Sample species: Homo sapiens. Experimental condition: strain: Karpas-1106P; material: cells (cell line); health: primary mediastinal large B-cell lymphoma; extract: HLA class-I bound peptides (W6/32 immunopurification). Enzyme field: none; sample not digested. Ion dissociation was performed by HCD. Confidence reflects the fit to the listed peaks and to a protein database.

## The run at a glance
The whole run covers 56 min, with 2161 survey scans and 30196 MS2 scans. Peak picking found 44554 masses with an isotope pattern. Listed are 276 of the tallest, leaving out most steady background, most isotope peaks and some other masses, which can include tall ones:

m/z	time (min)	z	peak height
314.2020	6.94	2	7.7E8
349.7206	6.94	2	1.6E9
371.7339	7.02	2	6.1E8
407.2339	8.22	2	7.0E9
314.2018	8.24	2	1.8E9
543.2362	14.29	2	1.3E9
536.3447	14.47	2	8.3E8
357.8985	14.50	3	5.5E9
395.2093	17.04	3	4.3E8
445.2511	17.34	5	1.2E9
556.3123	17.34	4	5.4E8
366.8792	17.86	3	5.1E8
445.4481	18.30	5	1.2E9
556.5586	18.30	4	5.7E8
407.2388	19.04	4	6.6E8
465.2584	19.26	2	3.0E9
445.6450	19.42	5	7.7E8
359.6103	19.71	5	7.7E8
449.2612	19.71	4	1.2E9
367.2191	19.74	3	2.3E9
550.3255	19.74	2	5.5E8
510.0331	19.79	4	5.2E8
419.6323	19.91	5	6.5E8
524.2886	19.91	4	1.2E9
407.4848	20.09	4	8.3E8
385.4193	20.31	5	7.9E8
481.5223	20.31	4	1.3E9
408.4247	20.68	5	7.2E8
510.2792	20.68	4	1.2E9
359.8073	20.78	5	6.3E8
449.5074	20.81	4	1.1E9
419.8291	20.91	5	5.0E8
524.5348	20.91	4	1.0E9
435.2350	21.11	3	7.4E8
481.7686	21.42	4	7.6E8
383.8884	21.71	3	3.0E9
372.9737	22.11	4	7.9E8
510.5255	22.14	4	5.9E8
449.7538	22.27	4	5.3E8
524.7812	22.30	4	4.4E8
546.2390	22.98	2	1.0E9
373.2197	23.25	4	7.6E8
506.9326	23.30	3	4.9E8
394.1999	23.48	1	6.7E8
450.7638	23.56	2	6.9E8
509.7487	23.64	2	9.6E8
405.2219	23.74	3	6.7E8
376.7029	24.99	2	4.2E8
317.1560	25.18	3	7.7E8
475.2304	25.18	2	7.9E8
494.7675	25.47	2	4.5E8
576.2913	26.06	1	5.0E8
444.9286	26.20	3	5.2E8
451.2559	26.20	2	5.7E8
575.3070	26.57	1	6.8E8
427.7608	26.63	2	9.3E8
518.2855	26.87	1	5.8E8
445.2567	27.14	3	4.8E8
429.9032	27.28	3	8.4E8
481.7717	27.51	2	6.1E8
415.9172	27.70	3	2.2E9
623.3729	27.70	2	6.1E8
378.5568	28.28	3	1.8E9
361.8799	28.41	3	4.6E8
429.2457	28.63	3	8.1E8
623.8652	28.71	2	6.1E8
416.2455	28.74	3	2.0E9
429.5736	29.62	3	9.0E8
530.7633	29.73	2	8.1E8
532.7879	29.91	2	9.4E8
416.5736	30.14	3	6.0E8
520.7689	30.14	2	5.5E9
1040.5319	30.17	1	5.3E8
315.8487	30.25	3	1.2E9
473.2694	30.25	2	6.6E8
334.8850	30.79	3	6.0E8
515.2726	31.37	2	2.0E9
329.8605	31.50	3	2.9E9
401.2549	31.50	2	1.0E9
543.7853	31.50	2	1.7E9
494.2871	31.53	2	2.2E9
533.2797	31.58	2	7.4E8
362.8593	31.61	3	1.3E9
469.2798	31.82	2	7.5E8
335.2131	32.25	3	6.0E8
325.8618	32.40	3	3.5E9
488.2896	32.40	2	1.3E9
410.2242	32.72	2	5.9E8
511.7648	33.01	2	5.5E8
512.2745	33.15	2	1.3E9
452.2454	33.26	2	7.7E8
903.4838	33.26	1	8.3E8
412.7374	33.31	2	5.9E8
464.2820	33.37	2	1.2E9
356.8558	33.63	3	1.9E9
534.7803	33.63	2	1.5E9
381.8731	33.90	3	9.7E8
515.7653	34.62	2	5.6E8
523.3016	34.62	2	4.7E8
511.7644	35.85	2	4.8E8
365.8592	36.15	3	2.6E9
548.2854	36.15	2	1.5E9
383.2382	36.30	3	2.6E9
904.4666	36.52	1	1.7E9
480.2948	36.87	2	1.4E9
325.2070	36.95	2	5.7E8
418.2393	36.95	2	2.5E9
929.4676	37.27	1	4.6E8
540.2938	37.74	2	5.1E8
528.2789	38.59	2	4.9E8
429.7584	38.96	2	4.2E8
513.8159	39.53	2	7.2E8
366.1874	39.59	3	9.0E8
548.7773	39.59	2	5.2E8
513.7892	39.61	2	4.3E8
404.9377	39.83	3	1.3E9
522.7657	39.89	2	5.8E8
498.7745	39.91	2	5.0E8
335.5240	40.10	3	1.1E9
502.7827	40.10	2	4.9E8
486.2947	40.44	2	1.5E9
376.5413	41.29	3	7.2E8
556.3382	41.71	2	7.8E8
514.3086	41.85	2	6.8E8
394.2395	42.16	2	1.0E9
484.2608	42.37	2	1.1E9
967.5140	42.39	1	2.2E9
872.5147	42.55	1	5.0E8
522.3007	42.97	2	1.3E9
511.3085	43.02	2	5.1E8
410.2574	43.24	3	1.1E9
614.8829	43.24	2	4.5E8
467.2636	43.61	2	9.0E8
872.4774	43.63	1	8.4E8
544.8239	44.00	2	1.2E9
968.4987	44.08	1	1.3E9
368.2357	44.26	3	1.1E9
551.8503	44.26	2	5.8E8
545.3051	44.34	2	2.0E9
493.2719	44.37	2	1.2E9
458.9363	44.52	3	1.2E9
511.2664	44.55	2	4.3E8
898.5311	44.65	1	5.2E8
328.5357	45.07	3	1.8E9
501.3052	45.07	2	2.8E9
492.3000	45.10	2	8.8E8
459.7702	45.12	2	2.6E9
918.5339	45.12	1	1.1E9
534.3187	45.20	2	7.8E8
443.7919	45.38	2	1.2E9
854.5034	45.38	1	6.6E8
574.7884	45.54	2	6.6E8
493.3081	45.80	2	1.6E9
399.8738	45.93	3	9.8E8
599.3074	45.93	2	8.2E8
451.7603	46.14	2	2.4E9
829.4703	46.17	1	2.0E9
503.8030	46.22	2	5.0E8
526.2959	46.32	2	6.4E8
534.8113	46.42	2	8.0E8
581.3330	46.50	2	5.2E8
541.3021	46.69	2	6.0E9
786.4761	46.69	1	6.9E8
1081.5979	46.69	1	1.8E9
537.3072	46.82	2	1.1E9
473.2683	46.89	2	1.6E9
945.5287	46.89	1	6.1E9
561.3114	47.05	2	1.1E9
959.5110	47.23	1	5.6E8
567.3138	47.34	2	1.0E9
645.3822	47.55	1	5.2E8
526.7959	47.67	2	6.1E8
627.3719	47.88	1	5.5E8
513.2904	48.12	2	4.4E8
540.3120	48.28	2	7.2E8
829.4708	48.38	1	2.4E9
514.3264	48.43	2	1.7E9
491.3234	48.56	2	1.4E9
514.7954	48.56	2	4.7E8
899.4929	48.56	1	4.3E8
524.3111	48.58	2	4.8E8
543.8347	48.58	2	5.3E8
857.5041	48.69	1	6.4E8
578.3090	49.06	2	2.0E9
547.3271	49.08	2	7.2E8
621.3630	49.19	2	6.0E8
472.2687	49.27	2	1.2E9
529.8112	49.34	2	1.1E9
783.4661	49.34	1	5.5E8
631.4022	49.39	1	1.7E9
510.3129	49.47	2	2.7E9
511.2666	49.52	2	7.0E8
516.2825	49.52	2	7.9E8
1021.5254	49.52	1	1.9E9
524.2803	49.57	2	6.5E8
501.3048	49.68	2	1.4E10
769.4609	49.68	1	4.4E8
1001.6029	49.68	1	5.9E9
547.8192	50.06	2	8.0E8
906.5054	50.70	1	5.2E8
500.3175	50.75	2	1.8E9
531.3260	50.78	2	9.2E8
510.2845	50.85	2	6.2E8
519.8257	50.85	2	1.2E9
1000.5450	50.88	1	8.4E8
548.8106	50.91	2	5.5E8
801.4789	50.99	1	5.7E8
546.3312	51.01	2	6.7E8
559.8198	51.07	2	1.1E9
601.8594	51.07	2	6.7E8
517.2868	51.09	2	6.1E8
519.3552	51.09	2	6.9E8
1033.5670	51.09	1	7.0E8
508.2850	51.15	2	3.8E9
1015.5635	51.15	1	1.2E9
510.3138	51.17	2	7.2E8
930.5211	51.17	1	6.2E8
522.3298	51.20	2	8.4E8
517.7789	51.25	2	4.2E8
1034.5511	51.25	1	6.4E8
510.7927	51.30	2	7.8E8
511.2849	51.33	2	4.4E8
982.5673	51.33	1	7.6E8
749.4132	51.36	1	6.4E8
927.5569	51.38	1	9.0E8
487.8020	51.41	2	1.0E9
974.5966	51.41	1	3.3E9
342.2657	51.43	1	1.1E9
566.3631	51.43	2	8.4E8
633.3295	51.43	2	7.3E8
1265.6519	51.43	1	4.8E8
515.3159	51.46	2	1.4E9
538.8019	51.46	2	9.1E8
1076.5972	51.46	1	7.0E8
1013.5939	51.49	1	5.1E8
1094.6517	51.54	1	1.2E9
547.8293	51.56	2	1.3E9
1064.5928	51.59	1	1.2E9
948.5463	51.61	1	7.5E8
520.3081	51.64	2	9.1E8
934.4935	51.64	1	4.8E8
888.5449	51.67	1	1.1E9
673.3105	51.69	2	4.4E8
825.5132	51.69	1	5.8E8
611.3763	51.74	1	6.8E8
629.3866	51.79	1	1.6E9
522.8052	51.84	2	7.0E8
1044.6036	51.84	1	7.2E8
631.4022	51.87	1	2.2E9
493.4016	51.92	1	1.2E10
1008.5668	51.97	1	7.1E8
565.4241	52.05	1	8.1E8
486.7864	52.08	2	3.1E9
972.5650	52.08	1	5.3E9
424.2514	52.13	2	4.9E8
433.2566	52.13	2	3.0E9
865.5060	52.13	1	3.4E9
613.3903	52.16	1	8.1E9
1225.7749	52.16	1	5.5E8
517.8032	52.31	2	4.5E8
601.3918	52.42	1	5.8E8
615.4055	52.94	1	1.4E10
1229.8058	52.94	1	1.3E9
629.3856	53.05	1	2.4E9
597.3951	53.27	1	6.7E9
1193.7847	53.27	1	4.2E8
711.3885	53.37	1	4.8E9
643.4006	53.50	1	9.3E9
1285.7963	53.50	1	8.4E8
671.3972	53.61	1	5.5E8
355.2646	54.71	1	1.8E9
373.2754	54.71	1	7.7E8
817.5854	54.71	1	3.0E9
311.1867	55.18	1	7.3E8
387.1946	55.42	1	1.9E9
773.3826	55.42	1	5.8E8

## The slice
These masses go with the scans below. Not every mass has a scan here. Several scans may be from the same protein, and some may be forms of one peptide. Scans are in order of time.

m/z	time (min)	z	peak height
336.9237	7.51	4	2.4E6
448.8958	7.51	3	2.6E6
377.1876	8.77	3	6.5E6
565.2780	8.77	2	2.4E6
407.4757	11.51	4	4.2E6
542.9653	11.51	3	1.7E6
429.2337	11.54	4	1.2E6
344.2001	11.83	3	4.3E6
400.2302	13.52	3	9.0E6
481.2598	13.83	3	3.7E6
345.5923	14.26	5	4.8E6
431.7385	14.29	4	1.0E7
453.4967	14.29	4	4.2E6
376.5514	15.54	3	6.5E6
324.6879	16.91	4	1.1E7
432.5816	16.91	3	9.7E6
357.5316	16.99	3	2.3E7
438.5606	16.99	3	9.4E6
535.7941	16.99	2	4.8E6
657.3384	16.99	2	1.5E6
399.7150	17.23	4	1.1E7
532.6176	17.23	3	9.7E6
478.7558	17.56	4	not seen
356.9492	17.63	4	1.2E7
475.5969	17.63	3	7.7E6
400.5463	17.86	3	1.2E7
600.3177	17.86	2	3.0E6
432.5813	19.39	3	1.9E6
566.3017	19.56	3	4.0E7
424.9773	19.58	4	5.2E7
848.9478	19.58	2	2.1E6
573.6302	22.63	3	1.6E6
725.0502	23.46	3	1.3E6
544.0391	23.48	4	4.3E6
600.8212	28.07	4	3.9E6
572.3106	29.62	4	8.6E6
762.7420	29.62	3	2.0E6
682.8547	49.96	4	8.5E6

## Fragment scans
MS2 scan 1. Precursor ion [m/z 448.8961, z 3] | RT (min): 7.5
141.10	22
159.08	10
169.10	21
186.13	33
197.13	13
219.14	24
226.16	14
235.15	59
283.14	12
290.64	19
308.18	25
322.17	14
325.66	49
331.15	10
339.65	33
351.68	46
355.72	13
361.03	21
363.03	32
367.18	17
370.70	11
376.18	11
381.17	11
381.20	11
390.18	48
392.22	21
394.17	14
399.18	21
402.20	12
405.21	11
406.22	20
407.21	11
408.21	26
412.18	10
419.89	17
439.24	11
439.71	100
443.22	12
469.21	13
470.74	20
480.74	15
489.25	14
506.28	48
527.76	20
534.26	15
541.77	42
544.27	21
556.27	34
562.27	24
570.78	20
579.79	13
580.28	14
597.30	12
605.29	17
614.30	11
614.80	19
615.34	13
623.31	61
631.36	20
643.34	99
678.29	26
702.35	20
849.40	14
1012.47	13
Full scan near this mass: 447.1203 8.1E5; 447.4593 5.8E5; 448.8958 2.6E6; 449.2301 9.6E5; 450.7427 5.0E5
Match: VYSRHPAENGKS
P(correct): 0.99
Next best: none in contention
Protein: Beta-2-microglobulin (B2M, P61769)
Matched peaks: a2 = 235.15, b5^2 = 322.17, y7^2 = 351.68, b6^2 = 370.70, y4 = 405.21, b7^2 = 406.22, internal YSR = 407.21, internal PAEN = 412.18, precursor-17^3 = 443.22, internal PAENG = 469.21, b8^2 = 470.74, b4-17 = 489.25, b4 = 506.28, b9^2 = 527.76, y5 = 534.26, y10^2 = 541.77, internal YSRH = 544.27, b10^2 = 556.27, internal PAENGK = 597.30, y6 = 605.29, y11-18^2 = 614.30, y11-17^2 = 614.80, a5 = 615.34, y11^2 = 623.31, b5 = 643.34, y7 = 702.35

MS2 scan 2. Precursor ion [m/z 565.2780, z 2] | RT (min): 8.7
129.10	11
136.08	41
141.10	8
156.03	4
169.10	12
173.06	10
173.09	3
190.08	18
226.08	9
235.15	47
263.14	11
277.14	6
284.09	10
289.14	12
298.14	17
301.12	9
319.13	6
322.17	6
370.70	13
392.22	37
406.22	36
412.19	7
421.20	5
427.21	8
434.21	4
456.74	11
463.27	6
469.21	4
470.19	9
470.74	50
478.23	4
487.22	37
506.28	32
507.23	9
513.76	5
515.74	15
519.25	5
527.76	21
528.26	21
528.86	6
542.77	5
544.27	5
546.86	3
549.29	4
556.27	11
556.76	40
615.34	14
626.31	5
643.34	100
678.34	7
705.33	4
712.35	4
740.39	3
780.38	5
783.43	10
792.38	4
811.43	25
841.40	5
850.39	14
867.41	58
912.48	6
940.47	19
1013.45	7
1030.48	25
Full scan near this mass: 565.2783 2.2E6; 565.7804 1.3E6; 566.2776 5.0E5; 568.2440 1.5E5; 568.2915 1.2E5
Against scan 1, the neutral mass is about 215.13 Da lighter. Shared peaks include scan 1's b4, b5, b5^2, b6^2, b7^2, b8^2 and b9^2. Moved by the same mass, divided by the ion's charge: scan 1's y4 to 190.08 (y2 here), y5 to 319.13 (y3 here), y7 to 487.22 (y5 here), y10^2 to 434.21 (y8^2 here), y11^2 to 515.74 (y9^2 here).
Match: VYSRHPAENG
P(correct): 0.99
Next best: none in contention
Protein: Beta-2-microglobulin (B2M, P61769)
Matched peaks: imm(Y) = 136.08, internal PA-28 = 141.10, internal PA = 169.10, y2-17 = 173.06, y2 = 190.08, a2 = 235.15, b2 = 263.14, internal PAE = 298.14, y3-18 = 301.12, y3 = 319.13, b5^2 = 322.17, b6^2 = 370.70, b7^2 = 406.22, internal PAEN = 412.19, y8^2 = 434.21, y5-18 = 469.21, y5-17 = 470.19, b8^2 = 470.74, y5 = 487.22, b4 = 506.28, y9-17^2 = 507.23, y9^2 = 515.74, b9-17^2 = 519.25, b9^2 = 527.76, internal YSRH = 544.27, precursor-18^2 = 556.27, precursor-17^2 = 556.76, a5 = 615.34, b5-17 = 626.31, b5 = 643.34, b6 = 740.39, y7 = 780.38, a7 = 783.43, b7 = 811.43, y8-17 = 850.39, y8 = 867.41, a8 = 912.48, b8 = 940.47, y9-17 = 1013.45, y9 = 1030.48

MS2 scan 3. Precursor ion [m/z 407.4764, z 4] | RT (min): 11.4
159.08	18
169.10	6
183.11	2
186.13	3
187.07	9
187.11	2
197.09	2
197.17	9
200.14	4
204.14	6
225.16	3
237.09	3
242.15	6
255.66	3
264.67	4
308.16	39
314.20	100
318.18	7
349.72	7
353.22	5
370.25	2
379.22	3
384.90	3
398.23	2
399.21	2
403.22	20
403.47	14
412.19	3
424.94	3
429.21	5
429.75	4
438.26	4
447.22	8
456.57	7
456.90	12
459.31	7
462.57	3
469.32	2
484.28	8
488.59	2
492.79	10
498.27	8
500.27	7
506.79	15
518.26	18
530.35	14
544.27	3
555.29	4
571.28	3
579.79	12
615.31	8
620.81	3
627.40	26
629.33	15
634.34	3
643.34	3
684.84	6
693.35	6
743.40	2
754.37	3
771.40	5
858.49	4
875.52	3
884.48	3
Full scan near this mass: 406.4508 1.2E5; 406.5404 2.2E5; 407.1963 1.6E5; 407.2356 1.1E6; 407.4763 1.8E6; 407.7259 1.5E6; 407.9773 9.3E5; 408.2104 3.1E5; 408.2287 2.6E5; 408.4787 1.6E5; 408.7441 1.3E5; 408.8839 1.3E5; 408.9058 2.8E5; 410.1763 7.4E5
Match: KIQVYSRHPAENGK
P(correct): 0.99
Next best: none in contention
Protein: Beta-2-microglobulin (B2M, P61769)
Matched peaks: internal PA = 169.10, y2-18 = 186.13, y2-17 = 187.11, y2 = 204.14, b2-17 = 225.16, internal IQ = 242.15, y6^2 = 308.16, y3 = 318.18, b3-17 = 353.22, b3 = 370.25, precursor-17^4 = 403.22, precursor-17^4 13C = 403.47, internal PAEN = 412.19, y4-18 = 429.21, b7-17^2 = 429.75, b7^2 = 438.26, y4 = 447.22, y12^3 = 462.57, b4 = 469.32, b8-17^2 = 498.27, y13^3 = 500.27, b8^2 = 506.79, y5 = 518.26, internal YSRH = 544.27, y10-17^2 = 571.28, y10^2 = 579.79, y6 = 615.31, y11-17^2 = 620.81, y11^2 = 629.33, y12-17^2 = 684.84, y12^2 = 693.35, b7-17 = 858.49, b7 = 875.52

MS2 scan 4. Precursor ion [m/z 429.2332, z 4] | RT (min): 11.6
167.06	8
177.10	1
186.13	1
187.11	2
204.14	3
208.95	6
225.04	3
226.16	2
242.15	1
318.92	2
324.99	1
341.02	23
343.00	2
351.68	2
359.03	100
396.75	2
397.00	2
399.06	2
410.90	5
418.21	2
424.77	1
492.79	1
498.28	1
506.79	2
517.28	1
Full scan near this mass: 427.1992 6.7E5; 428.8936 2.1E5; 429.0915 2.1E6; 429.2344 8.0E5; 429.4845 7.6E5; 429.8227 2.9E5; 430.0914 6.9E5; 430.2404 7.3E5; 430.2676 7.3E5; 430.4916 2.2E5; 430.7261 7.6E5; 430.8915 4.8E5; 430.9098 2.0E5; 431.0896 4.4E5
Match: KIQVYSRHPAENGKS
P(correct): 0.60
Next best: none in contention
Protein: Beta-2-microglobulin (B2M, P61769), if the peptide is right
Matched peaks: b4-18^2 = 226.16, y7^2 = 351.68, b8-17^2 = 498.28, b8^2 = 506.79

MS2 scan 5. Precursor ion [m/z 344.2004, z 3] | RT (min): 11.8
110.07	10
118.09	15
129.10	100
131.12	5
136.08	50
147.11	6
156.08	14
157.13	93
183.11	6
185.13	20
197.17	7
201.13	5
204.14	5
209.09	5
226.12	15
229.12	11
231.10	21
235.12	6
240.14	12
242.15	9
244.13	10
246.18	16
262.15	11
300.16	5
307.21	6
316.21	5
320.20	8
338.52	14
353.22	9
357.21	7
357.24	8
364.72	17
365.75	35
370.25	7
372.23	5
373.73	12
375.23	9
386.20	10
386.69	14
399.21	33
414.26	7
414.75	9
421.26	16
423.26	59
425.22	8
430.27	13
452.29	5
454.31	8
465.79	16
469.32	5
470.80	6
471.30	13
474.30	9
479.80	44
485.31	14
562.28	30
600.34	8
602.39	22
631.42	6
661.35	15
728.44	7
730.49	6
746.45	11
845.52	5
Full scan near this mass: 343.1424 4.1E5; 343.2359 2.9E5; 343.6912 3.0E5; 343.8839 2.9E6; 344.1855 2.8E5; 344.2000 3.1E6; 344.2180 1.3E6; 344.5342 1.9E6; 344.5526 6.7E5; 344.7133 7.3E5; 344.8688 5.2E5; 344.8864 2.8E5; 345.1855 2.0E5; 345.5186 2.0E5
Match: KIQVYSRH
P(correct): 0.90
Next best: none in contention
Protein: Beta-2-microglobulin (B2M, P61769)
Matched peaks: imm(H) = 110.07, imm(Y) = 136.08, y1 = 156.08, precursor-17^3 = 338.52, b3-17 = 353.22, b3 = 370.25, y6-18^2 = 386.20, y6-17^2 = 386.69, y3 = 399.21, b4-17 = 452.29, b4 = 469.32, y4 = 562.28, y5 = 661.35

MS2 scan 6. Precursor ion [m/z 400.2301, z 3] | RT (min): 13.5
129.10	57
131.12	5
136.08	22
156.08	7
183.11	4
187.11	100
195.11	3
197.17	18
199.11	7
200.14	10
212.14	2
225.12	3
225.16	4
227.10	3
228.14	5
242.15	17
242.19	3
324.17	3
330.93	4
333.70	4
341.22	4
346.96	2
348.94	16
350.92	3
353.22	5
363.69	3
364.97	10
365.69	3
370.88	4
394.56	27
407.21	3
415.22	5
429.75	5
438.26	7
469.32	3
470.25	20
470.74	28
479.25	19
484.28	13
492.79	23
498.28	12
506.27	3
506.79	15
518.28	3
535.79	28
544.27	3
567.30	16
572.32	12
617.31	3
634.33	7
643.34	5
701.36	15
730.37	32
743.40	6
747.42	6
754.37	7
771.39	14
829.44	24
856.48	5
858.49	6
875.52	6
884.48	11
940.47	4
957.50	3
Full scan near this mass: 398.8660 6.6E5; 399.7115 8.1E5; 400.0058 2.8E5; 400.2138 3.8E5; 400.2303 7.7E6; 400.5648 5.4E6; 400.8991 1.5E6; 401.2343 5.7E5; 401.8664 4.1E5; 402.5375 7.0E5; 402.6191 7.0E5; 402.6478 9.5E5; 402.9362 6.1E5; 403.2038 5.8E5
Compared with scan 5, this peptide measures about 168.09 Da heavier. The peaks in common include that scan's b4. Shifted by that mass: scan 5's y1 to 324.17 (y3 here), y3 to 567.30 (y5 here), y4 to 730.37 (y6 here), y5 to 829.44 (y7 here).
Match: KIQVYSRHPA
P(correct): 0.99
Next best: none in contention
Protein: Beta-2-microglobulin (B2M, P61769)
Matched peaks: imm(Y) = 136.08, y2 = 187.11, internal QV-28 = 200.14, b2-17 = 225.16, internal QV = 228.14, internal IQ = 242.15, b2 = 242.19, y3 = 324.17, internal IQV = 341.22, b3-17 = 353.22, y6^2 = 365.69, precursor-17^3 = 394.56, internal YSR = 407.21, y7^2 = 415.22, b7-17^2 = 429.75, b7^2 = 438.26, b4 = 469.32, y8-18^2 = 470.25, y8-17^2 = 470.74, y8^2 = 479.25, b8-17^2 = 498.28, internal VYSR = 506.27, b8^2 = 506.79, y9^2 = 535.79, internal YSRH = 544.27, y5 = 567.30, y6 = 730.37, y7 = 829.44, b7-17 = 858.49, b7 = 875.52, y8-17 = 940.47, y8 = 957.50

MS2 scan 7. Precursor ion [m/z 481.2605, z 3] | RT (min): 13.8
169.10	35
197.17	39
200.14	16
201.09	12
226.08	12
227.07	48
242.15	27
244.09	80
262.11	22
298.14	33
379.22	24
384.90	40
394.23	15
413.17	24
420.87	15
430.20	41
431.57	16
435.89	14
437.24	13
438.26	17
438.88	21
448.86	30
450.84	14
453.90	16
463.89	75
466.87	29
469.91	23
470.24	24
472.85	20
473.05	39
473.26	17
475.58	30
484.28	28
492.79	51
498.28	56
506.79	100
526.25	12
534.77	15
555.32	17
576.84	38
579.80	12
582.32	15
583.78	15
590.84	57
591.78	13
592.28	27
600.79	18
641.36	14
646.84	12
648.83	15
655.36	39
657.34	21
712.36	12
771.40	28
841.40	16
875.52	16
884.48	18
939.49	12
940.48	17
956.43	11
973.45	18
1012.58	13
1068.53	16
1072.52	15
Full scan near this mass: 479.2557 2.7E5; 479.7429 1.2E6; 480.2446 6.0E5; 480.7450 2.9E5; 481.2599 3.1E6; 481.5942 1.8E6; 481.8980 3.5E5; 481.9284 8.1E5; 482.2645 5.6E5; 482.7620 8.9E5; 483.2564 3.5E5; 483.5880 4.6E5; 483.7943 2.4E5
Compared with scan 3, this peptide measures about 185.12 Da lighter. Recurring here: scan 3's b7, b7^2 and b8^2. Moved by the same mass, divided by the ion's charge: scan 3's y4 to 262.11 (y2 here), y6 to 430.20 (y4 here), y12^2 to 600.79 (y10^2 here).
Match: KIQVYSRHPAEN
P(correct): 0.98
Next best: none in contention
Protein: Beta-2-microglobulin (B2M, P61769)
Matched peaks: internal PA = 169.10, internal AE = 201.09, internal IQ = 242.15, y2-18 = 244.09, y2 = 262.11, internal PAE = 298.14, y4-17 = 413.17, y4 = 430.20, b7^2 = 438.26, precursor-17^3 = 475.58, b8-17^2 = 498.28, b8^2 = 506.79, b9^2 = 555.32, b10-17^2 = 582.32, b10^2 = 590.84, y10-18^2 = 591.78, y10-17^2 = 592.28, y10^2 = 600.79, b11-17^2 = 646.84, y11-17^2 = 648.83, b11^2 = 655.36, y11^2 = 657.34, b7 = 875.52, y8-17 = 956.43, y8 = 973.45, b8 = 1012.58, y9 = 1072.52

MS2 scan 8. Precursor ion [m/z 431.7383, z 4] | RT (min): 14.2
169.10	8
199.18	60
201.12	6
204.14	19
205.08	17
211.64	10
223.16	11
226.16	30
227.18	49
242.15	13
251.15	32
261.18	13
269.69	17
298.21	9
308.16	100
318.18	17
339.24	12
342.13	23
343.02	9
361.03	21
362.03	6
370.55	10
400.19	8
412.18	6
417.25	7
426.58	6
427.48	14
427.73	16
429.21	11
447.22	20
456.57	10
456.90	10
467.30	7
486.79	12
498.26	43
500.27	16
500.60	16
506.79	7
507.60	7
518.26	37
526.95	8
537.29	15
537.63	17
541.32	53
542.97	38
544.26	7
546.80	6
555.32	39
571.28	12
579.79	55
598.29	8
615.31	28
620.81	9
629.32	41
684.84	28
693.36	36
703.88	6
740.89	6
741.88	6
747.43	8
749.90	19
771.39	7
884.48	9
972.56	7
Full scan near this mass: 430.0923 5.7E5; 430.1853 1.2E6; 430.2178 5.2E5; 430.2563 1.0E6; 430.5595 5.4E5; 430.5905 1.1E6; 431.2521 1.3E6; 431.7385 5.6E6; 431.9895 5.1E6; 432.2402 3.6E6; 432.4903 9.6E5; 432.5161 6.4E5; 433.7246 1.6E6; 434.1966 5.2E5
Relative to scan 3, this peptide measures about 97.05 Da heavier. The peaks in common include scan 3's y4, y5, y6, y6^2, y10^2, y11^2, y12^2 and y13^3. Moved by the same mass, divided by the ion's charge: that scan's b3 to 467.30 (b4 here), b7 to 972.56 (b8 here), b7^2 to 486.79 (b8^2 here), b8^2 to 555.32 (b9^2 here).
Match: PKIQVYSRHPAENGK
P(correct): 0.99
Next best: none in contention
Protein: Beta-2-microglobulin (B2M, P61769)
Matched peaks: internal PA = 169.10, y2 = 204.14, b2 = 226.16, internal IQ = 242.15, y6^2 = 308.16, y3 = 318.18, b3 = 339.24, b9^3 = 370.55, internal PAEN = 412.18, b11^3 = 426.58, precursor-17^4 = 427.48, precursor-17^4 13C = 427.73, y4-18 = 429.21, y4 = 447.22, b4 = 467.30, b8^2 = 486.79, y9^2 = 498.26, y13^3 = 500.27, y13^3 13C = 500.60, b13^3 = 507.60, y5 = 518.26, y14^3 = 542.97, internal YSRH = 544.26, b9-17^2 = 546.80, b9^2 = 555.32, y10-17^2 = 571.28, y10^2 = 579.79, y6-17 = 598.29, y6 = 615.31, y11-17^2 = 620.81, y11^2 = 629.32, y12-17^2 = 684.84, y12^2 = 693.36, b12^2 = 703.88, y13-18^2 = 740.89, y13^2 = 749.90, b8 = 972.56

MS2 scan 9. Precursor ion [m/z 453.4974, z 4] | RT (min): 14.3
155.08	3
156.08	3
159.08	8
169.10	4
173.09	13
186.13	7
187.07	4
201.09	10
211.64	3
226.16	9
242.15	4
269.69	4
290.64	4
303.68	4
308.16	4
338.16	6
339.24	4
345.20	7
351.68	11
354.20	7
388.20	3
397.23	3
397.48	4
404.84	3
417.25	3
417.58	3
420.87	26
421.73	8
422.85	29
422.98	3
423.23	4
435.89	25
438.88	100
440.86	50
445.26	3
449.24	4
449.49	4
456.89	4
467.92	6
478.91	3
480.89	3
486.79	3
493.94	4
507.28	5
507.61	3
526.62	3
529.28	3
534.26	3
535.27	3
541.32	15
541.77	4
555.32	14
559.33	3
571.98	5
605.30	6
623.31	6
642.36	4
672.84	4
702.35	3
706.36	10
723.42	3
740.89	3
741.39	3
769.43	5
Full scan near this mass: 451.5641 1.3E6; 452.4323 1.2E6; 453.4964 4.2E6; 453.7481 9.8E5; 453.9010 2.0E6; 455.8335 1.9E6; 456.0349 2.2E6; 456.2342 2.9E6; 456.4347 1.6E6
Against scan 8, the neutral mass is about 87.04 Da heavier. Shared peaks include scan 8's b2, b3, b8^2, b9^2 and b13^3. Shifted by that mass, divided by the ion's charge: that scan's y4 to 534.26 (y5 here), y6 to 702.35 (y7 here), y6^2 to 351.68 (y7^2 here), y9^2 to 541.77 (y10^2 here), y10^2 to 623.31 (y11^2 here).
Match: PKIQVYSRHPAENGKS
P(correct): 0.99
Next best: none in contention
Protein: Beta-2-microglobulin (B2M, P61769)
Matched peaks: b2 = 226.16, b3 = 339.24, y7^2 = 351.68, precursor-17^4 = 449.24, precursor-17^4 13C = 449.49, b8^2 = 486.79, b13^3 = 507.61, b14^3 = 526.62, y14^3 = 529.28, y5 = 534.26, y10^2 = 541.77, b9^2 = 555.32, y15^3 = 571.98, y11^2 = 623.31, y12^2 = 672.84, y7 = 702.35

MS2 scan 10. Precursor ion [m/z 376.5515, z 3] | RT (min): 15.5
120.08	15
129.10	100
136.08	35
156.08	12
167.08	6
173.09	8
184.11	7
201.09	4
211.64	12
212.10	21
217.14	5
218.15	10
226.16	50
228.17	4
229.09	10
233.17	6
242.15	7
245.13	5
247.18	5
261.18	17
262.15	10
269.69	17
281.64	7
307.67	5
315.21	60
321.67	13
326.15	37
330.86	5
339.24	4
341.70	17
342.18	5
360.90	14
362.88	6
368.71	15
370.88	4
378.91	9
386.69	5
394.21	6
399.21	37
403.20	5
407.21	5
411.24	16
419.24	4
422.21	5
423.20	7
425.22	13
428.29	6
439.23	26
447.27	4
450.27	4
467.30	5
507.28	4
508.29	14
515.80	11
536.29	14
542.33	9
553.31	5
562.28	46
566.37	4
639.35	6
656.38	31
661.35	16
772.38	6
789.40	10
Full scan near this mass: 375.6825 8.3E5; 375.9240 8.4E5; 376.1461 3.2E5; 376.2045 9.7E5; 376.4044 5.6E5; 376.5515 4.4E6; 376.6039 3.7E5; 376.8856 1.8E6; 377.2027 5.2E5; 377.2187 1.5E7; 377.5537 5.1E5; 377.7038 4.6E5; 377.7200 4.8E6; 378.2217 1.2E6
Against scan 5, the neutral mass is about 97.05 Da heavier. The peaks in common include that scan's y1, y3, y4 and y5. Shifted by that mass: that scan's b3 to 467.30 (b4 here), b4 to 566.37 (b5 here).
Match: PKIQVYSRH
P(correct): 0.99
Next best: none in contention
Protein: Beta-2-microglobulin (B2M, P61769)
Matched peaks: imm(Y) = 136.08, y1 = 156.08, b2 = 226.16, y4^2 = 281.64, b3 = 339.24, precursor-17^3 = 370.88, y6-17^2 = 386.69, y3 = 399.21, internal YSR = 407.21, b4-17 = 450.27, b4 = 467.30, y8-17^2 = 507.28, y8^2 = 515.80, y4 = 562.28, b5 = 566.37, y5 = 661.35, y6-17 = 772.38, y6 = 789.40

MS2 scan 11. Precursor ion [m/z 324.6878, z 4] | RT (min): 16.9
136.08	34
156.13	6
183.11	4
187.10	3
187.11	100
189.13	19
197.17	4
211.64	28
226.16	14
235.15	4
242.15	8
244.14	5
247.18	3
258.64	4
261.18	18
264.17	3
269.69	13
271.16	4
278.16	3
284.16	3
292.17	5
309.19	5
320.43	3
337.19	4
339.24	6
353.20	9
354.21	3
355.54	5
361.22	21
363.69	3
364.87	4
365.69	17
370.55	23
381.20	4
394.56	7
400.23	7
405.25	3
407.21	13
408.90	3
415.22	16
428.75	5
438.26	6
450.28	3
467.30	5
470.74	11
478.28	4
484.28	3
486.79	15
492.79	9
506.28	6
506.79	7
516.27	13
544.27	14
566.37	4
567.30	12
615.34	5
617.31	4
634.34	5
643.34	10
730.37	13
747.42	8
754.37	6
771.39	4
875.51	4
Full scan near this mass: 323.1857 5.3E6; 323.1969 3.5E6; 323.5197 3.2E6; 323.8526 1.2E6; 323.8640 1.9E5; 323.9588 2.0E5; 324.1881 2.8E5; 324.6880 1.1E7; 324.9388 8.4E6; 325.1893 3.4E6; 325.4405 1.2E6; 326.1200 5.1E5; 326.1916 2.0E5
Compared with scan 6, the neutral mass is about 97.05 Da heavier. Recurring here: that scan's y2, y5, y6, y6^2 and y7^2. Shifted by that mass, divided by the ion's charge: that scan's b2 to 339.24 (b3 here), b4 to 566.37 (b5 here), b7^2 to 486.79 (b8^2 here).
Match: PKIQVYSRHPA
P(correct): 0.99
Next best: none in contention
Protein: Beta-2-microglobulin (B2M, P61769)
Matched peaks: imm(Y) = 136.08, y2 = 187.11, b2 = 226.16, internal IQ = 242.15, internal SR = 244.14, y5^2 = 284.16, precursor-17^4 = 320.43, b3 = 339.24, y6^2 = 365.69, b9^3 = 370.55, internal SRH = 381.20, y10^3 = 400.23, internal YSR = 407.21, y7^2 = 415.22, b4-17 = 450.28, b4 = 467.30, y8-17^2 = 470.74, b8-17^2 = 478.28, b8^2 = 486.79, internal VYSR = 506.28, internal YSRH = 544.27, b5 = 566.37, y5 = 567.30, y6 = 730.37

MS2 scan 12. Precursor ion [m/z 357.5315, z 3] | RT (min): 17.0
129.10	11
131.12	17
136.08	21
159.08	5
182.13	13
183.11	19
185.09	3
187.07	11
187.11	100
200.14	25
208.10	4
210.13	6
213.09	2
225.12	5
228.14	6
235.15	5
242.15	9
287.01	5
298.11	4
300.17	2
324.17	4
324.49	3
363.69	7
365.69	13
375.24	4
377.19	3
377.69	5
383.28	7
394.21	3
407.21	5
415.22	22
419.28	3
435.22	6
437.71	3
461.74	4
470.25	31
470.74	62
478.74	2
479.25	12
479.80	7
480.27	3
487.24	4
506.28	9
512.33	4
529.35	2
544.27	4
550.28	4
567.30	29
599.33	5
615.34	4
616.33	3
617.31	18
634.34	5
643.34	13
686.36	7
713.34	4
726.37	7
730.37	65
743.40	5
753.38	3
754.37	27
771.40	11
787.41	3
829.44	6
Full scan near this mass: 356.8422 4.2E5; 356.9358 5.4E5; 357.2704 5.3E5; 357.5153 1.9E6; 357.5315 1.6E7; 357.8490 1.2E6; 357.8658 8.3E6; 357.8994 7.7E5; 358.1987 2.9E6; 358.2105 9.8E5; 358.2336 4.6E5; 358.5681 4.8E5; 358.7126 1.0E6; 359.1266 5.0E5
Relative to scan 6, this peptide measures about 128.10 Da lighter. Shared peaks include that scan's y2, y3, y5, y6, y6^2, y7, y7^2 and y8^2.
Match: IQVYSRHPA
P(correct): 0.99
Next best: none in contention
Protein: Beta-2-microglobulin (B2M, P61769)
Matched peaks: imm(Y) = 136.08, y2 = 187.11, internal QV-28 = 200.14, b2-17 = 225.12, internal QV = 228.14, b2 = 242.15, y3 = 324.17, y6^2 = 365.69, internal YSR = 407.21, y7^2 = 415.22, y8-18^2 = 470.25, y8-17^2 = 470.74, y8^2 = 479.25, y4 = 480.27, internal VYSR = 506.28, internal YSRH = 544.27, y5-17 = 550.28, y5 = 567.30, y6-17 = 713.34, y6 = 730.37, y7 = 829.44

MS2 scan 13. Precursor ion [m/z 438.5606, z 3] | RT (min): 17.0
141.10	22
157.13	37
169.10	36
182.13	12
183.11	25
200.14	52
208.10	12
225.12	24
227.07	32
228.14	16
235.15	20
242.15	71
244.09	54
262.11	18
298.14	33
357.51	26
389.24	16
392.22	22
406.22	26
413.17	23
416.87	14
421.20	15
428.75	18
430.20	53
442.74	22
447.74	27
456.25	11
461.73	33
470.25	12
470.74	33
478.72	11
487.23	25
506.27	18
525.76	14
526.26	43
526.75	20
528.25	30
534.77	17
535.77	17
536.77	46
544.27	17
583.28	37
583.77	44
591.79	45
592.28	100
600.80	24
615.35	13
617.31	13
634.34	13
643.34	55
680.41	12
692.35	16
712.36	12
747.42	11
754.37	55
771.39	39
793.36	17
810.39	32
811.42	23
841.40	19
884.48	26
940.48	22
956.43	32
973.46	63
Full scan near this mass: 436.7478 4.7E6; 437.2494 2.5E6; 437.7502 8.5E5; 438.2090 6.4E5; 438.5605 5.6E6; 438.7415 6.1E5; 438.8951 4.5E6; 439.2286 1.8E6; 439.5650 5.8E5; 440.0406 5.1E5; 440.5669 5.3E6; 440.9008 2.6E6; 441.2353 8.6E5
Relative to scan 7, the neutral mass is about 128.10 Da lighter. Shared peaks include that scan's y2, y4, y8 and y10^2. Shifted by that mass, divided by the ion's charge: that scan's b7 to 747.42 (b6 here), b8 to 884.48 (b7 here), b8^2 to 442.74 (b7^2 here).
Match: IQVYSRHPAEN
P(correct): 0.99
Next best: none in contention
Protein: Beta-2-microglobulin (B2M, P61769)
Matched peaks: internal PA-28 = 141.10, internal PA = 169.10, internal QV-28 = 200.14, b2-17 = 225.12, internal QV = 228.14, b2 = 242.15, y2-18 = 244.09, y2 = 262.11, internal PAE = 298.14, y4-17 = 413.17, y4 = 430.20, b7^2 = 442.74, y8-17^2 = 478.72, y8^2 = 487.23, internal VYSR = 506.27, y9-17^2 = 528.25, y9^2 = 536.77, internal YSRH = 544.27, y10-18^2 = 591.79, y10-17^2 = 592.28, y10^2 = 600.80, b6 = 747.42, y7-17 = 793.36, y7 = 810.39, b7 = 884.48, y8-17 = 956.43, y8 = 973.46

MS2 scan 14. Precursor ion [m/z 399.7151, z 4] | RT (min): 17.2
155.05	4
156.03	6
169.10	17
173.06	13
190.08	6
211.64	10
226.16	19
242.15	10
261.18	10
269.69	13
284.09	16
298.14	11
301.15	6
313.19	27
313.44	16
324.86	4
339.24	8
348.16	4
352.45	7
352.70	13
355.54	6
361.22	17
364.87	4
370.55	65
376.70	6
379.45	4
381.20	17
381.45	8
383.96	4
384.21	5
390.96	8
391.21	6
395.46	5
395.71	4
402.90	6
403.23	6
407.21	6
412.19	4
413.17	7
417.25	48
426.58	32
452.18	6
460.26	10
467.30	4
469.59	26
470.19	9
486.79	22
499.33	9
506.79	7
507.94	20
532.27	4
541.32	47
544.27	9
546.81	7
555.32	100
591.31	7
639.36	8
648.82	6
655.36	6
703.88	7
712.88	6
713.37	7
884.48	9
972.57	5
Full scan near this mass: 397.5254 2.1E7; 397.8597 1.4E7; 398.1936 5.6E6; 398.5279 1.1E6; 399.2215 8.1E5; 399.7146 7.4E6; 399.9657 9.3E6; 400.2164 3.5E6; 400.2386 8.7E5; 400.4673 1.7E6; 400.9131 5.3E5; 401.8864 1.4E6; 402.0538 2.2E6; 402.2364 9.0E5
Relative to scan 8, this peptide measures about 128.09 Da lighter. Shared peaks include scan 8's b3, b4, b8, b8^2, b9^2, b9^3, b11^3 and b12^2. Moved by the same mass: scan 8's y3 to 190.08 (y2 here).
Match: PKIQVYSRHPAENG
P(correct): 0.99
Next best: none in contention
Protein: Beta-2-microglobulin (B2M, P61769)
Matched peaks: internal PA = 169.10, y2-17 = 173.06, y2 = 190.08, b2 = 226.16, internal IQ = 242.15, internal PAE = 298.14, b8^3 = 324.86, b3 = 339.24, b9^3 = 370.55, internal SRH = 381.20, precursor-17^4 = 395.46, precursor-17^4 13C = 395.71, b10^3 = 402.90, b10^3 13C = 403.23, internal YSR = 407.21, internal PAEN = 412.19, b11^3 = 426.58, b4 = 467.30, b12^3 = 469.59, y5-17 = 470.19, b8^2 = 486.79, internal YSRH = 544.27, b9-17^2 = 546.81, b9^2 = 555.32, b11^2 = 639.36, b12^2 = 703.88, b8 = 972.57

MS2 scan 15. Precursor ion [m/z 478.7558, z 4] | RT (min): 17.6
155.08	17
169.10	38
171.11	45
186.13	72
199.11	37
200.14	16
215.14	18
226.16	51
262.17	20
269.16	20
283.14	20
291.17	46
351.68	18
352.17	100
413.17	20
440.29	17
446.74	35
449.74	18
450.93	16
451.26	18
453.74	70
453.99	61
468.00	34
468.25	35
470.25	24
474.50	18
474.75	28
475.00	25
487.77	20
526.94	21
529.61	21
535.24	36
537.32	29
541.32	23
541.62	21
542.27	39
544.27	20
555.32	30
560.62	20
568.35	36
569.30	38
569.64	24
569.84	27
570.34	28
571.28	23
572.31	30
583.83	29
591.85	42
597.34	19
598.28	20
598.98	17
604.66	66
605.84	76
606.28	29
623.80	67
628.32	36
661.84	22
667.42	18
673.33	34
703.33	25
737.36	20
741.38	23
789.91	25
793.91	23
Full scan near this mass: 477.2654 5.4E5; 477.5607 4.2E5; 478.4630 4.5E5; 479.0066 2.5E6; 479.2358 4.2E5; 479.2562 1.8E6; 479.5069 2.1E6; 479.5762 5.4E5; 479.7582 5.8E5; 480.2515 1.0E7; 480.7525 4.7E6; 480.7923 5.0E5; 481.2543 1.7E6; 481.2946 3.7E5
Against scan 9, this peptide measures about 101.03 Da heavier. Shared peaks include scan 9's y7^2. Moved by the same mass, divided by the ion's charge: that scan's b8^2 to 537.32 (b9^2 here), b9^2 to 605.84 (b10^2 here).
Match: TPKIQVYSRHPAENGKS
P(correct): 0.90
Next best: none in contention
Protein: Beta-2-microglobulin (B2M, P61769)
Matched peaks: a2 = 171.11, b2 = 199.11, y3 = 291.17, y7^2 = 351.68, b4 = 440.29, precursor-17^4 = 474.50, precursor-17^4 13C = 474.75, precursor-17^4 13C2 = 475.00, b9^2 = 537.32, b5 = 568.35, b10^2 = 605.84, b6 = 667.42

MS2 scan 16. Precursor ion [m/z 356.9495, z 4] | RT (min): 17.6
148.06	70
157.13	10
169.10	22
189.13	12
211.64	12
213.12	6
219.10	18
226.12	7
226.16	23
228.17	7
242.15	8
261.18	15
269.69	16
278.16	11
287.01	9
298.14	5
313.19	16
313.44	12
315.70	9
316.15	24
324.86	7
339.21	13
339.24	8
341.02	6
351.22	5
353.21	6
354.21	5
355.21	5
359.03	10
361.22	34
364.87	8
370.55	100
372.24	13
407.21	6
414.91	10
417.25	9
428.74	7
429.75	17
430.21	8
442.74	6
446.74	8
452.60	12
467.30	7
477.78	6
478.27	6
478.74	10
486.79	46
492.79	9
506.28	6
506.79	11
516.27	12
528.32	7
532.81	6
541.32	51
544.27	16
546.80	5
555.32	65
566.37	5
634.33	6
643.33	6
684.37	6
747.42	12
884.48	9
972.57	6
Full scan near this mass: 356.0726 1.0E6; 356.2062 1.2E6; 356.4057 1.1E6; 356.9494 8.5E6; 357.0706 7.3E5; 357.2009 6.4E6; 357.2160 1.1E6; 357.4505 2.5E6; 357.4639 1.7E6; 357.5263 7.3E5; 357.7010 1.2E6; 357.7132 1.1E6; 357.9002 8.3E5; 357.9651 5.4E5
Against scan 11, the neutral mass is about 129.05 Da heavier. The peaks in common include that scan's b2, b3, b4, b5, b8^2 and b9^3. Shifted by that mass, divided by the ion's charge: scan 11's y2 to 316.15 (y3 here), y6^2 to 430.21 (y7^2 here).
Match: PKIQVYSRHPAE
P(correct): 0.99
Next best: none in contention
Protein: Beta-2-microglobulin (B2M, P61769)
Matched peaks: y1 = 148.06, internal PA = 169.10, y2 = 219.10, b2 = 226.16, internal IQ = 242.15, y3-18 = 298.14, y3 = 316.15, b8^3 = 324.86, b3 = 339.24, b9^3 = 370.55, internal YSR = 407.21, y7^2 = 430.21, b4 = 467.30, b8-18^2 = 477.78, b8-17^2 = 478.27, b8^2 = 486.79, internal VYSR = 506.28, internal YSRH = 544.27, b9-17^2 = 546.80, b9^2 = 555.32, b5 = 566.37, b8 = 972.57

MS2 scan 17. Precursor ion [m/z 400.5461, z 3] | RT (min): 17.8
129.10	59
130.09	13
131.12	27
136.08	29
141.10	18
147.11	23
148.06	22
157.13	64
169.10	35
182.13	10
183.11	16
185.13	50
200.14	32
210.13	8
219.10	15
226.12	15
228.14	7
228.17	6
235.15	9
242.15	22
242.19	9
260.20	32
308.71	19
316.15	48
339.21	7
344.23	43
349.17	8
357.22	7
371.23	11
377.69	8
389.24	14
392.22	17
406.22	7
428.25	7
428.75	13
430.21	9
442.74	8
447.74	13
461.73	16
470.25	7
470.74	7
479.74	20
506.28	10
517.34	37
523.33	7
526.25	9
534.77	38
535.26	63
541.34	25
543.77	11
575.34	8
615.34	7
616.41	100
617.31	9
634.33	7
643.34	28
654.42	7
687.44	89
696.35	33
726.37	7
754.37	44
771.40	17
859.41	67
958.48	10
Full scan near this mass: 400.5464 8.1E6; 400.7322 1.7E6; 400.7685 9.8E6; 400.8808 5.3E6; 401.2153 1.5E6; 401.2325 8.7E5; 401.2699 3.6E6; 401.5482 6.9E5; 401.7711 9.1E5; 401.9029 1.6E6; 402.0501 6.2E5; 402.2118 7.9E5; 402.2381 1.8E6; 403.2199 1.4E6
Relative to scan 13, this peptide measures about 114.04 Da lighter. Shared peaks include scan 13's b2 and b7^2. Moved by the same mass, divided by the ion's charge: scan 13's y2 to 148.06 (y1 here), y4 to 316.15 (y3 here), y7 to 696.35 (y6 here), y8 to 859.41 (y7 here), y8^2 to 430.21 (y7^2 here).
Match: IQVYSRHPAE
P(correct): 0.99
Next best: none in contention
Protein: Beta-2-microglobulin (B2M, P61769)
Matched peaks: imm(Y) = 136.08, y1 = 148.06, y2 = 219.10, b2 = 242.15, y3 = 316.15, y7^2 = 430.21, b7^2 = 442.74, y8-18^2 = 470.74, y8^2 = 479.74, internal VYSR = 506.28, y9-18^2 = 534.77, y9-17^2 = 535.26, y9^2 = 543.77, y6 = 696.35, y7 = 859.41, y8 = 958.48

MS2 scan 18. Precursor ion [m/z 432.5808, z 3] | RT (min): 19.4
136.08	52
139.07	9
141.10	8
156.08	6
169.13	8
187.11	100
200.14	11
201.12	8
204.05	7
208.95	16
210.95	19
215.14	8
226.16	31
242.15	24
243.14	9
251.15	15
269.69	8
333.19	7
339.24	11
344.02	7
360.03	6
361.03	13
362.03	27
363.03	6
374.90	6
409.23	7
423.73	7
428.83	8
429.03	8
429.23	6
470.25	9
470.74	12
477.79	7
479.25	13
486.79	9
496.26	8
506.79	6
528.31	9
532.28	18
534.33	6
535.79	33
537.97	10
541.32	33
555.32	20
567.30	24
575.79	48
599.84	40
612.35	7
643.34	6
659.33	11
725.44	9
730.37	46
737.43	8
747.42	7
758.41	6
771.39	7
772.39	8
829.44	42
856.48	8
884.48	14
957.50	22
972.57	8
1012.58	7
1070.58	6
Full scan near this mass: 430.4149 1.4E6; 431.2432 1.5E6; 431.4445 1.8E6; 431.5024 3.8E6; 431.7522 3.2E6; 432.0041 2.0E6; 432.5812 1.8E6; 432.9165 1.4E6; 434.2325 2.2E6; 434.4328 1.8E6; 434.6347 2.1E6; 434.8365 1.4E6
The same neutral mass as scan 11, in a different charge state, but 3 min later. Recurring here: scan 11's b2, b3, b8^2, y2, y5 and y6.
Match: PKIQVYSRHPA
P(correct): 0.99
Next best: none in contention
Protein: Beta-2-microglobulin (B2M, P61769)
Matched peaks: imm(Y) = 136.08, y2 = 187.11, b2 = 226.16, internal IQ = 242.15, b3 = 339.24, y8-18^2 = 470.25, y8-17^2 = 470.74, b8-18^2 = 477.79, y8^2 = 479.25, b8^2 = 486.79, y9^2 = 535.79, b9^2 = 555.32, y5 = 567.30, y10^2 = 599.84, y6 = 730.37, y7 = 829.44, y8 = 957.50, b8 = 972.57, y9 = 1070.58

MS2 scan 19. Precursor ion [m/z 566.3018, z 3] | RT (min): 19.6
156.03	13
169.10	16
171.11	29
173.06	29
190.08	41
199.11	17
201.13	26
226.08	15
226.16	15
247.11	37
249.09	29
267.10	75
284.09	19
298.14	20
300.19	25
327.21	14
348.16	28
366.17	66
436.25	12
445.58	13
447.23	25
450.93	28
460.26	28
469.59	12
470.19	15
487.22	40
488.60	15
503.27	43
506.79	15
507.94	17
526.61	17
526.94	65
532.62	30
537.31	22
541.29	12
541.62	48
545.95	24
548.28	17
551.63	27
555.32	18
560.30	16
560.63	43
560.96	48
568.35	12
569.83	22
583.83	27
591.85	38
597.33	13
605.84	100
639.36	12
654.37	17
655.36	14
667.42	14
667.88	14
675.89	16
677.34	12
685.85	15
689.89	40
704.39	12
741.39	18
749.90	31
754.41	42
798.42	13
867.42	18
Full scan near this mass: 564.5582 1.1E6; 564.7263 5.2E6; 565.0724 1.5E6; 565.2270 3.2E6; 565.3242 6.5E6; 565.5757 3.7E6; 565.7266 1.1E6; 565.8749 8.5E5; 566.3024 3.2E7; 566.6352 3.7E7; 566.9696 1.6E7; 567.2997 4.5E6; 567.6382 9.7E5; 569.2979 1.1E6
Relative to scan 14, this peptide measures about 101.05 Da heavier. The peaks in common include that scan's y2. Moved by the same mass, divided by the ion's charge: scan 14's b2 to 327.21 (b3 here), b4 to 568.35 (b5 here), b8^2 to 537.31 (b9^2 here), b9^2 to 605.84 (b10^2 here), b11^2 to 689.89 (b12^2 here).
Match: TPKIQVYSRHPAENG
P(correct): 0.99
Next best: none in contention
Protein: Beta-2-microglobulin (B2M, P61769)
Matched peaks: a2 = 171.11, y2-17 = 173.06, y2 = 190.08, b2 = 199.11, internal PAE = 298.14, b3 = 327.21, y5-17 = 470.19, y5 = 487.22, y14^3 = 532.62, b9^2 = 537.31, precursor-18^3 = 560.30, precursor-17^3 = 560.63, precursor-17^3 13C = 560.96, b5 = 568.35, b10-17^2 = 597.33, b10^2 = 605.84, b11^2 = 654.37, b6 = 667.42, y12-17^2 = 677.34, y12^2 = 685.85, b12^2 = 689.89, y13-17^2 = 741.39, y13^2 = 749.90, b13^2 = 754.41, y14^2 = 798.42, y8 = 867.42

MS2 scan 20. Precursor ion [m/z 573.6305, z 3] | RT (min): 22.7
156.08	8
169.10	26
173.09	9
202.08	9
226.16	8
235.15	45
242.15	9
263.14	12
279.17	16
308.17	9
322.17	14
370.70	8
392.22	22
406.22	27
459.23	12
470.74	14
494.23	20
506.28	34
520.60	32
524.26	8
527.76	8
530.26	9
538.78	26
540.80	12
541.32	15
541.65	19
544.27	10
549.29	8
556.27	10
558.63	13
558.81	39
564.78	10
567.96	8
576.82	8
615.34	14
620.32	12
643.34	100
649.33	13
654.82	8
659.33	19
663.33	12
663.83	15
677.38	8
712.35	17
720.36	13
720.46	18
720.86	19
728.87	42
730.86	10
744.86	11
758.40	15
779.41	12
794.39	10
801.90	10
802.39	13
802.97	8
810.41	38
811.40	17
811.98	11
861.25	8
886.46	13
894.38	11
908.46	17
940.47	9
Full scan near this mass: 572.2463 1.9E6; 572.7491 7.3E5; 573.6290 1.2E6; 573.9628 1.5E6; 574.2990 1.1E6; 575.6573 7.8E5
Relative to scan 1, this peptide measures about 374.20 Da heavier. Recurring here: scan 1's b4, b5, b5^2, b6^2, b7^2, b8^2, b9^2 and b10^2. Shifted by that mass, divided by the ion's charge: that scan's y4 to 779.41 (y7 here), y5 to 908.46 (y8 here), y7^2 to 538.78 (y10^2 here), y10^2 to 728.87 (y13^2 here), y11^2 to 810.41 (y14^2 here).
Match: VYSRHPAENGKSNFL
P(correct): 0.99
Next best: none in contention
Protein: Beta-2-microglobulin (B2M, P61769)
Matched peaks: internal PA = 169.10, internal SN = 202.08, a2 = 235.15, b2 = 263.14, y2 = 279.17, b5^2 = 322.17, b6^2 = 370.70, b7^2 = 406.22, b8^2 = 470.74, b4 = 506.28, b9^2 = 527.76, y10-17^2 = 530.26, y10^2 = 538.78, internal YSRH = 544.27, b10^2 = 556.27, precursor-17^3 = 567.96, a5 = 615.34, b11^2 = 620.32, b5 = 643.34, b12^2 = 663.83, b13-17^2 = 712.35, y13-17^2 = 720.36, b13^2 = 720.86, y13^2 = 728.87, y7 = 779.41, b14^2 = 794.39, y14-17^2 = 801.90, y14-17^2 13C = 802.39, y14^2 = 810.41, y8 = 908.46, b8 = 940.47

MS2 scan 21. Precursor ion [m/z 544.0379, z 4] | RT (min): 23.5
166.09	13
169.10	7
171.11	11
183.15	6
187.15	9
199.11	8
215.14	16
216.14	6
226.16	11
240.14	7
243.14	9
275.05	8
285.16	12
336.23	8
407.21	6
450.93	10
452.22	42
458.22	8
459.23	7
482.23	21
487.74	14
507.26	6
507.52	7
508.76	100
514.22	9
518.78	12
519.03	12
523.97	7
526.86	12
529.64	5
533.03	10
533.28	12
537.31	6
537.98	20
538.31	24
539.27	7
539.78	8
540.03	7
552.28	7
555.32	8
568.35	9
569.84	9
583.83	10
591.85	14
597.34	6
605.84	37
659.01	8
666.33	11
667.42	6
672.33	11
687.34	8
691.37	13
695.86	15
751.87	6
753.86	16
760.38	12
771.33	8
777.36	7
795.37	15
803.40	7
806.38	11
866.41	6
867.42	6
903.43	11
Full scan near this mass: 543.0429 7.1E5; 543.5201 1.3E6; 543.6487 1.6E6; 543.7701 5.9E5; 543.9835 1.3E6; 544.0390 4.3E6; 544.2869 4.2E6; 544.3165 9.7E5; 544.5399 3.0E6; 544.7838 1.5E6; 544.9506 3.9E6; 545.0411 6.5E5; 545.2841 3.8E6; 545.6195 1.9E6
Compared with scan 15, the neutral mass is about 261.13 Da heavier. The peaks in common include that scan's b2, b5, b6, b9^2 and b10^2. Shifted by that mass, divided by the ion's charge: scan 15's y7^2 to 482.23 (y9^2 here).
Match: TPKIQVYSRHPAENGKSNF
P(correct): 0.99
Next best: none in contention
Protein: Beta-2-microglobulin (B2M, P61769)
Matched peaks: y1 = 166.09, a2 = 171.11, b2 = 199.11, internal YSR = 407.21, y9^2 = 482.23, y18^4 = 518.78, y18^4 13C = 519.03, b9^2 = 537.31, precursor-17^4 = 539.78, precursor-17^4 13C = 540.03, y5 = 552.28, b5 = 568.35, b10^2 = 605.84, y17^3 = 659.01, y6 = 666.33, b6 = 667.42, y12^2 = 672.33, y18^3 = 691.37, y13^2 = 753.86, y7-18 = 777.36, y7 = 795.37, y14^2 = 803.40, y8 = 866.41, y15^2 = 867.42

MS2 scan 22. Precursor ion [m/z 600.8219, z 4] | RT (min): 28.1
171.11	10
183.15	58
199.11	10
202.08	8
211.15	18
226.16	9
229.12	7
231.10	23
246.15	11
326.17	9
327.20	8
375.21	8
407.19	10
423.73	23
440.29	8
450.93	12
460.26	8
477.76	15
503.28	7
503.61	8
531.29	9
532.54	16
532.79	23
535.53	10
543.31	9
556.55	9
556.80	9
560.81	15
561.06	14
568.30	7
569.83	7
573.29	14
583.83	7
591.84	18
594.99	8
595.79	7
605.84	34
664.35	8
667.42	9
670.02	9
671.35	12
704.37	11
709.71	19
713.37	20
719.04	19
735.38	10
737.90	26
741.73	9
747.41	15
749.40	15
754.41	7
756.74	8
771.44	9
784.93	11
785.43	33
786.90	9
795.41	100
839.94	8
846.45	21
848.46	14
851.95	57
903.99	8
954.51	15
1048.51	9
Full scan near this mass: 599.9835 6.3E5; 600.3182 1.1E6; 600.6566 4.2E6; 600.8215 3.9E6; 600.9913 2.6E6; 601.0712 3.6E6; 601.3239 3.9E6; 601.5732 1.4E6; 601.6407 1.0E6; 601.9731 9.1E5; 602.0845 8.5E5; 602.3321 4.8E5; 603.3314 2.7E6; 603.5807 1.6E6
Compared with scan 21, this peptide measures about 227.14 Da heavier. Recurring here: that scan's b2, b6 and b10^2.
Match: TPKIQVYSRHPAENGKSNFLN
P(correct): 0.99
Next best: none in contention
Protein: Beta-2-microglobulin (B2M, P61769)
Matched peaks: a2 = 171.11, b2 = 199.11, y2-17 = 229.12, y2 = 246.15, b3 = 327.20, y3-18 = 375.21, b4 = 440.29, b12^3 = 460.26, b13^3 = 503.28, b13^3 13C = 503.61, b10^2 = 605.84, b6 = 667.42, b18^3 = 670.02, y6-18 = 704.37, b19^3 = 719.04, b13^2 = 754.41, b20^3 = 756.74, b15^2 = 839.94, b16^2 = 903.99

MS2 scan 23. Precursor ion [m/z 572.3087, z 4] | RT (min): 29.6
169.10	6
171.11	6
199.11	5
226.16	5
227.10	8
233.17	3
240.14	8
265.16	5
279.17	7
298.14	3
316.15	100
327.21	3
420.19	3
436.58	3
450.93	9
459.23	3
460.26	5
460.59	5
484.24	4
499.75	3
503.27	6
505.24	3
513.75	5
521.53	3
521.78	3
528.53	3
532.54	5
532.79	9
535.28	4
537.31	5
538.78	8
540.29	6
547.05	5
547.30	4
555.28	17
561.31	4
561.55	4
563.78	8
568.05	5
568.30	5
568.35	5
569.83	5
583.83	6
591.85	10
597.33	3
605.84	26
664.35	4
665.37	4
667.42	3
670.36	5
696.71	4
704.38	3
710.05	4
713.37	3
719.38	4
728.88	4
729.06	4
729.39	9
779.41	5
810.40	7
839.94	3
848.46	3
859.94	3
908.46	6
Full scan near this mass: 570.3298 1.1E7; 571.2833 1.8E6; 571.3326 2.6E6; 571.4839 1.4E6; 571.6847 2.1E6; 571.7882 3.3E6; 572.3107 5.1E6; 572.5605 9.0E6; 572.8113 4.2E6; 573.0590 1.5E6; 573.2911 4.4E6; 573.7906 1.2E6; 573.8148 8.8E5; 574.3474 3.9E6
Against scan 21, this peptide measures about 113.08 Da heavier. Shared peaks include scan 21's b2, b5, b6, b9^2 and b10^2. Shifted by that mass, divided by the ion's charge: scan 21's y1 to 279.17 (y2 here), y5 to 665.37 (y6 here), y6 to 779.41 (y7 here), y7 to 908.46 (y8 here), y9^2 to 538.78 (y10^2 here).
Match: TPKIQVYSRHPAENGKSNFL
P(correct): 0.99
Next best: none in contention
Protein: Beta-2-microglobulin (B2M, P61769)
Matched peaks: a2 = 171.11, b2 = 199.11, y2 = 279.17, internal PAE = 298.14, b3 = 327.21, b11^3 = 436.58, b12^3 = 460.26, b12^3 13C = 460.59, b13^3 = 503.27, b9^2 = 537.31, y10^2 = 538.78, y19^4 = 547.05, y19^4 13C = 547.30, precursor-17^4 = 568.05, precursor-17^4 13C = 568.30, b5 = 568.35, b10-17^2 = 597.33, b10^2 = 605.84, y6 = 665.37, b6 = 667.42, y18^3 = 696.71, y13^2 = 728.88, y19^3 = 729.06, y19^3 13C = 729.39, y7 = 779.41, y14^2 = 810.40, b15^2 = 839.94, y15^2 = 859.94, y8 = 908.46

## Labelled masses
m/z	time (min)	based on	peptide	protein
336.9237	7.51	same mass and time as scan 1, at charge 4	VYSRHPAENGKS	B2M
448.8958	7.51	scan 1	VYSRHPAENGKS	B2M
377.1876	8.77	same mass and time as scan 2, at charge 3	VYSRHPAENG	B2M
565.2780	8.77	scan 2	VYSRHPAENG	B2M
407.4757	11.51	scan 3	KIQVYSRHPAENGK	B2M
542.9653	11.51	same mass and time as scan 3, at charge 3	KIQVYSRHPAENGK	B2M
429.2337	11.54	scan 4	KIQVYSRHPAENGKS (uncertain)	B2M, if the peptide is right
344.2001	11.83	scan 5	KIQVYSRH	B2M
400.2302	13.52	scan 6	KIQVYSRHPA	B2M
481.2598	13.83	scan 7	KIQVYSRHPAEN	B2M
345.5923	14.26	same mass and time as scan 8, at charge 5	PKIQVYSRHPAENGK	B2M
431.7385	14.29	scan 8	PKIQVYSRHPAENGK	B2M
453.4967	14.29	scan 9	PKIQVYSRHPAENGKS	B2M
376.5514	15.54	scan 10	PKIQVYSRH	B2M
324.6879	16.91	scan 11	PKIQVYSRHPA	B2M
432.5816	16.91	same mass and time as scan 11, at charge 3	PKIQVYSRHPA	B2M
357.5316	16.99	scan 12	IQVYSRHPA	B2M
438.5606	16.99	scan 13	IQVYSRHPAEN	B2M
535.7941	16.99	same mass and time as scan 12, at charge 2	IQVYSRHPA	B2M
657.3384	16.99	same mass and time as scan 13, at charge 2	IQVYSRHPAEN	B2M
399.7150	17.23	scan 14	PKIQVYSRHPAENG	B2M
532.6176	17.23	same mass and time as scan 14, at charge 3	PKIQVYSRHPAENG	B2M
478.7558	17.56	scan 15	TPKIQVYSRHPAENGKS	B2M
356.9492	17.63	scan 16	PKIQVYSRHPAE	B2M
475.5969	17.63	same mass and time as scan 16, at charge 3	PKIQVYSRHPAE	B2M
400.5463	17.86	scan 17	IQVYSRHPAE	B2M
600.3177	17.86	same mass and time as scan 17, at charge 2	IQVYSRHPAE	B2M
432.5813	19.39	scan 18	PKIQVYSRHPA	B2M
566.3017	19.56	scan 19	TPKIQVYSRHPAENG	B2M
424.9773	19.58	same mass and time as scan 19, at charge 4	TPKIQVYSRHPAENG	B2M
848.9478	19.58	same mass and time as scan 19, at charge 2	TPKIQVYSRHPAENG	B2M
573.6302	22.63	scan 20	VYSRHPAENGKSNFL	B2M
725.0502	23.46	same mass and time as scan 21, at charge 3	TPKIQVYSRHPAENGKSNF	B2M
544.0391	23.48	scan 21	TPKIQVYSRHPAENGKSNF	B2M
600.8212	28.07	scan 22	TPKIQVYSRHPAENGKSNFLN	B2M
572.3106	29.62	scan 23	TPKIQVYSRHPAENGKSNFL	B2M
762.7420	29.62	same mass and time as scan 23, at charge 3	TPKIQVYSRHPAENGKSNFL	B2M
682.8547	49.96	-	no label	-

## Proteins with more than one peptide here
- Scans 1, 2, 3, 5, 6, 7, 8, 9, 10, 11, 12, 13, 14, 15, 16, 17, 18, 19, 20, 21, 22 and 23: 21 peptides of Beta-2-microglobulin (B2M, P61769). These scans cover residues 24-44 of its 119 residues. Scan 4 may belong here too.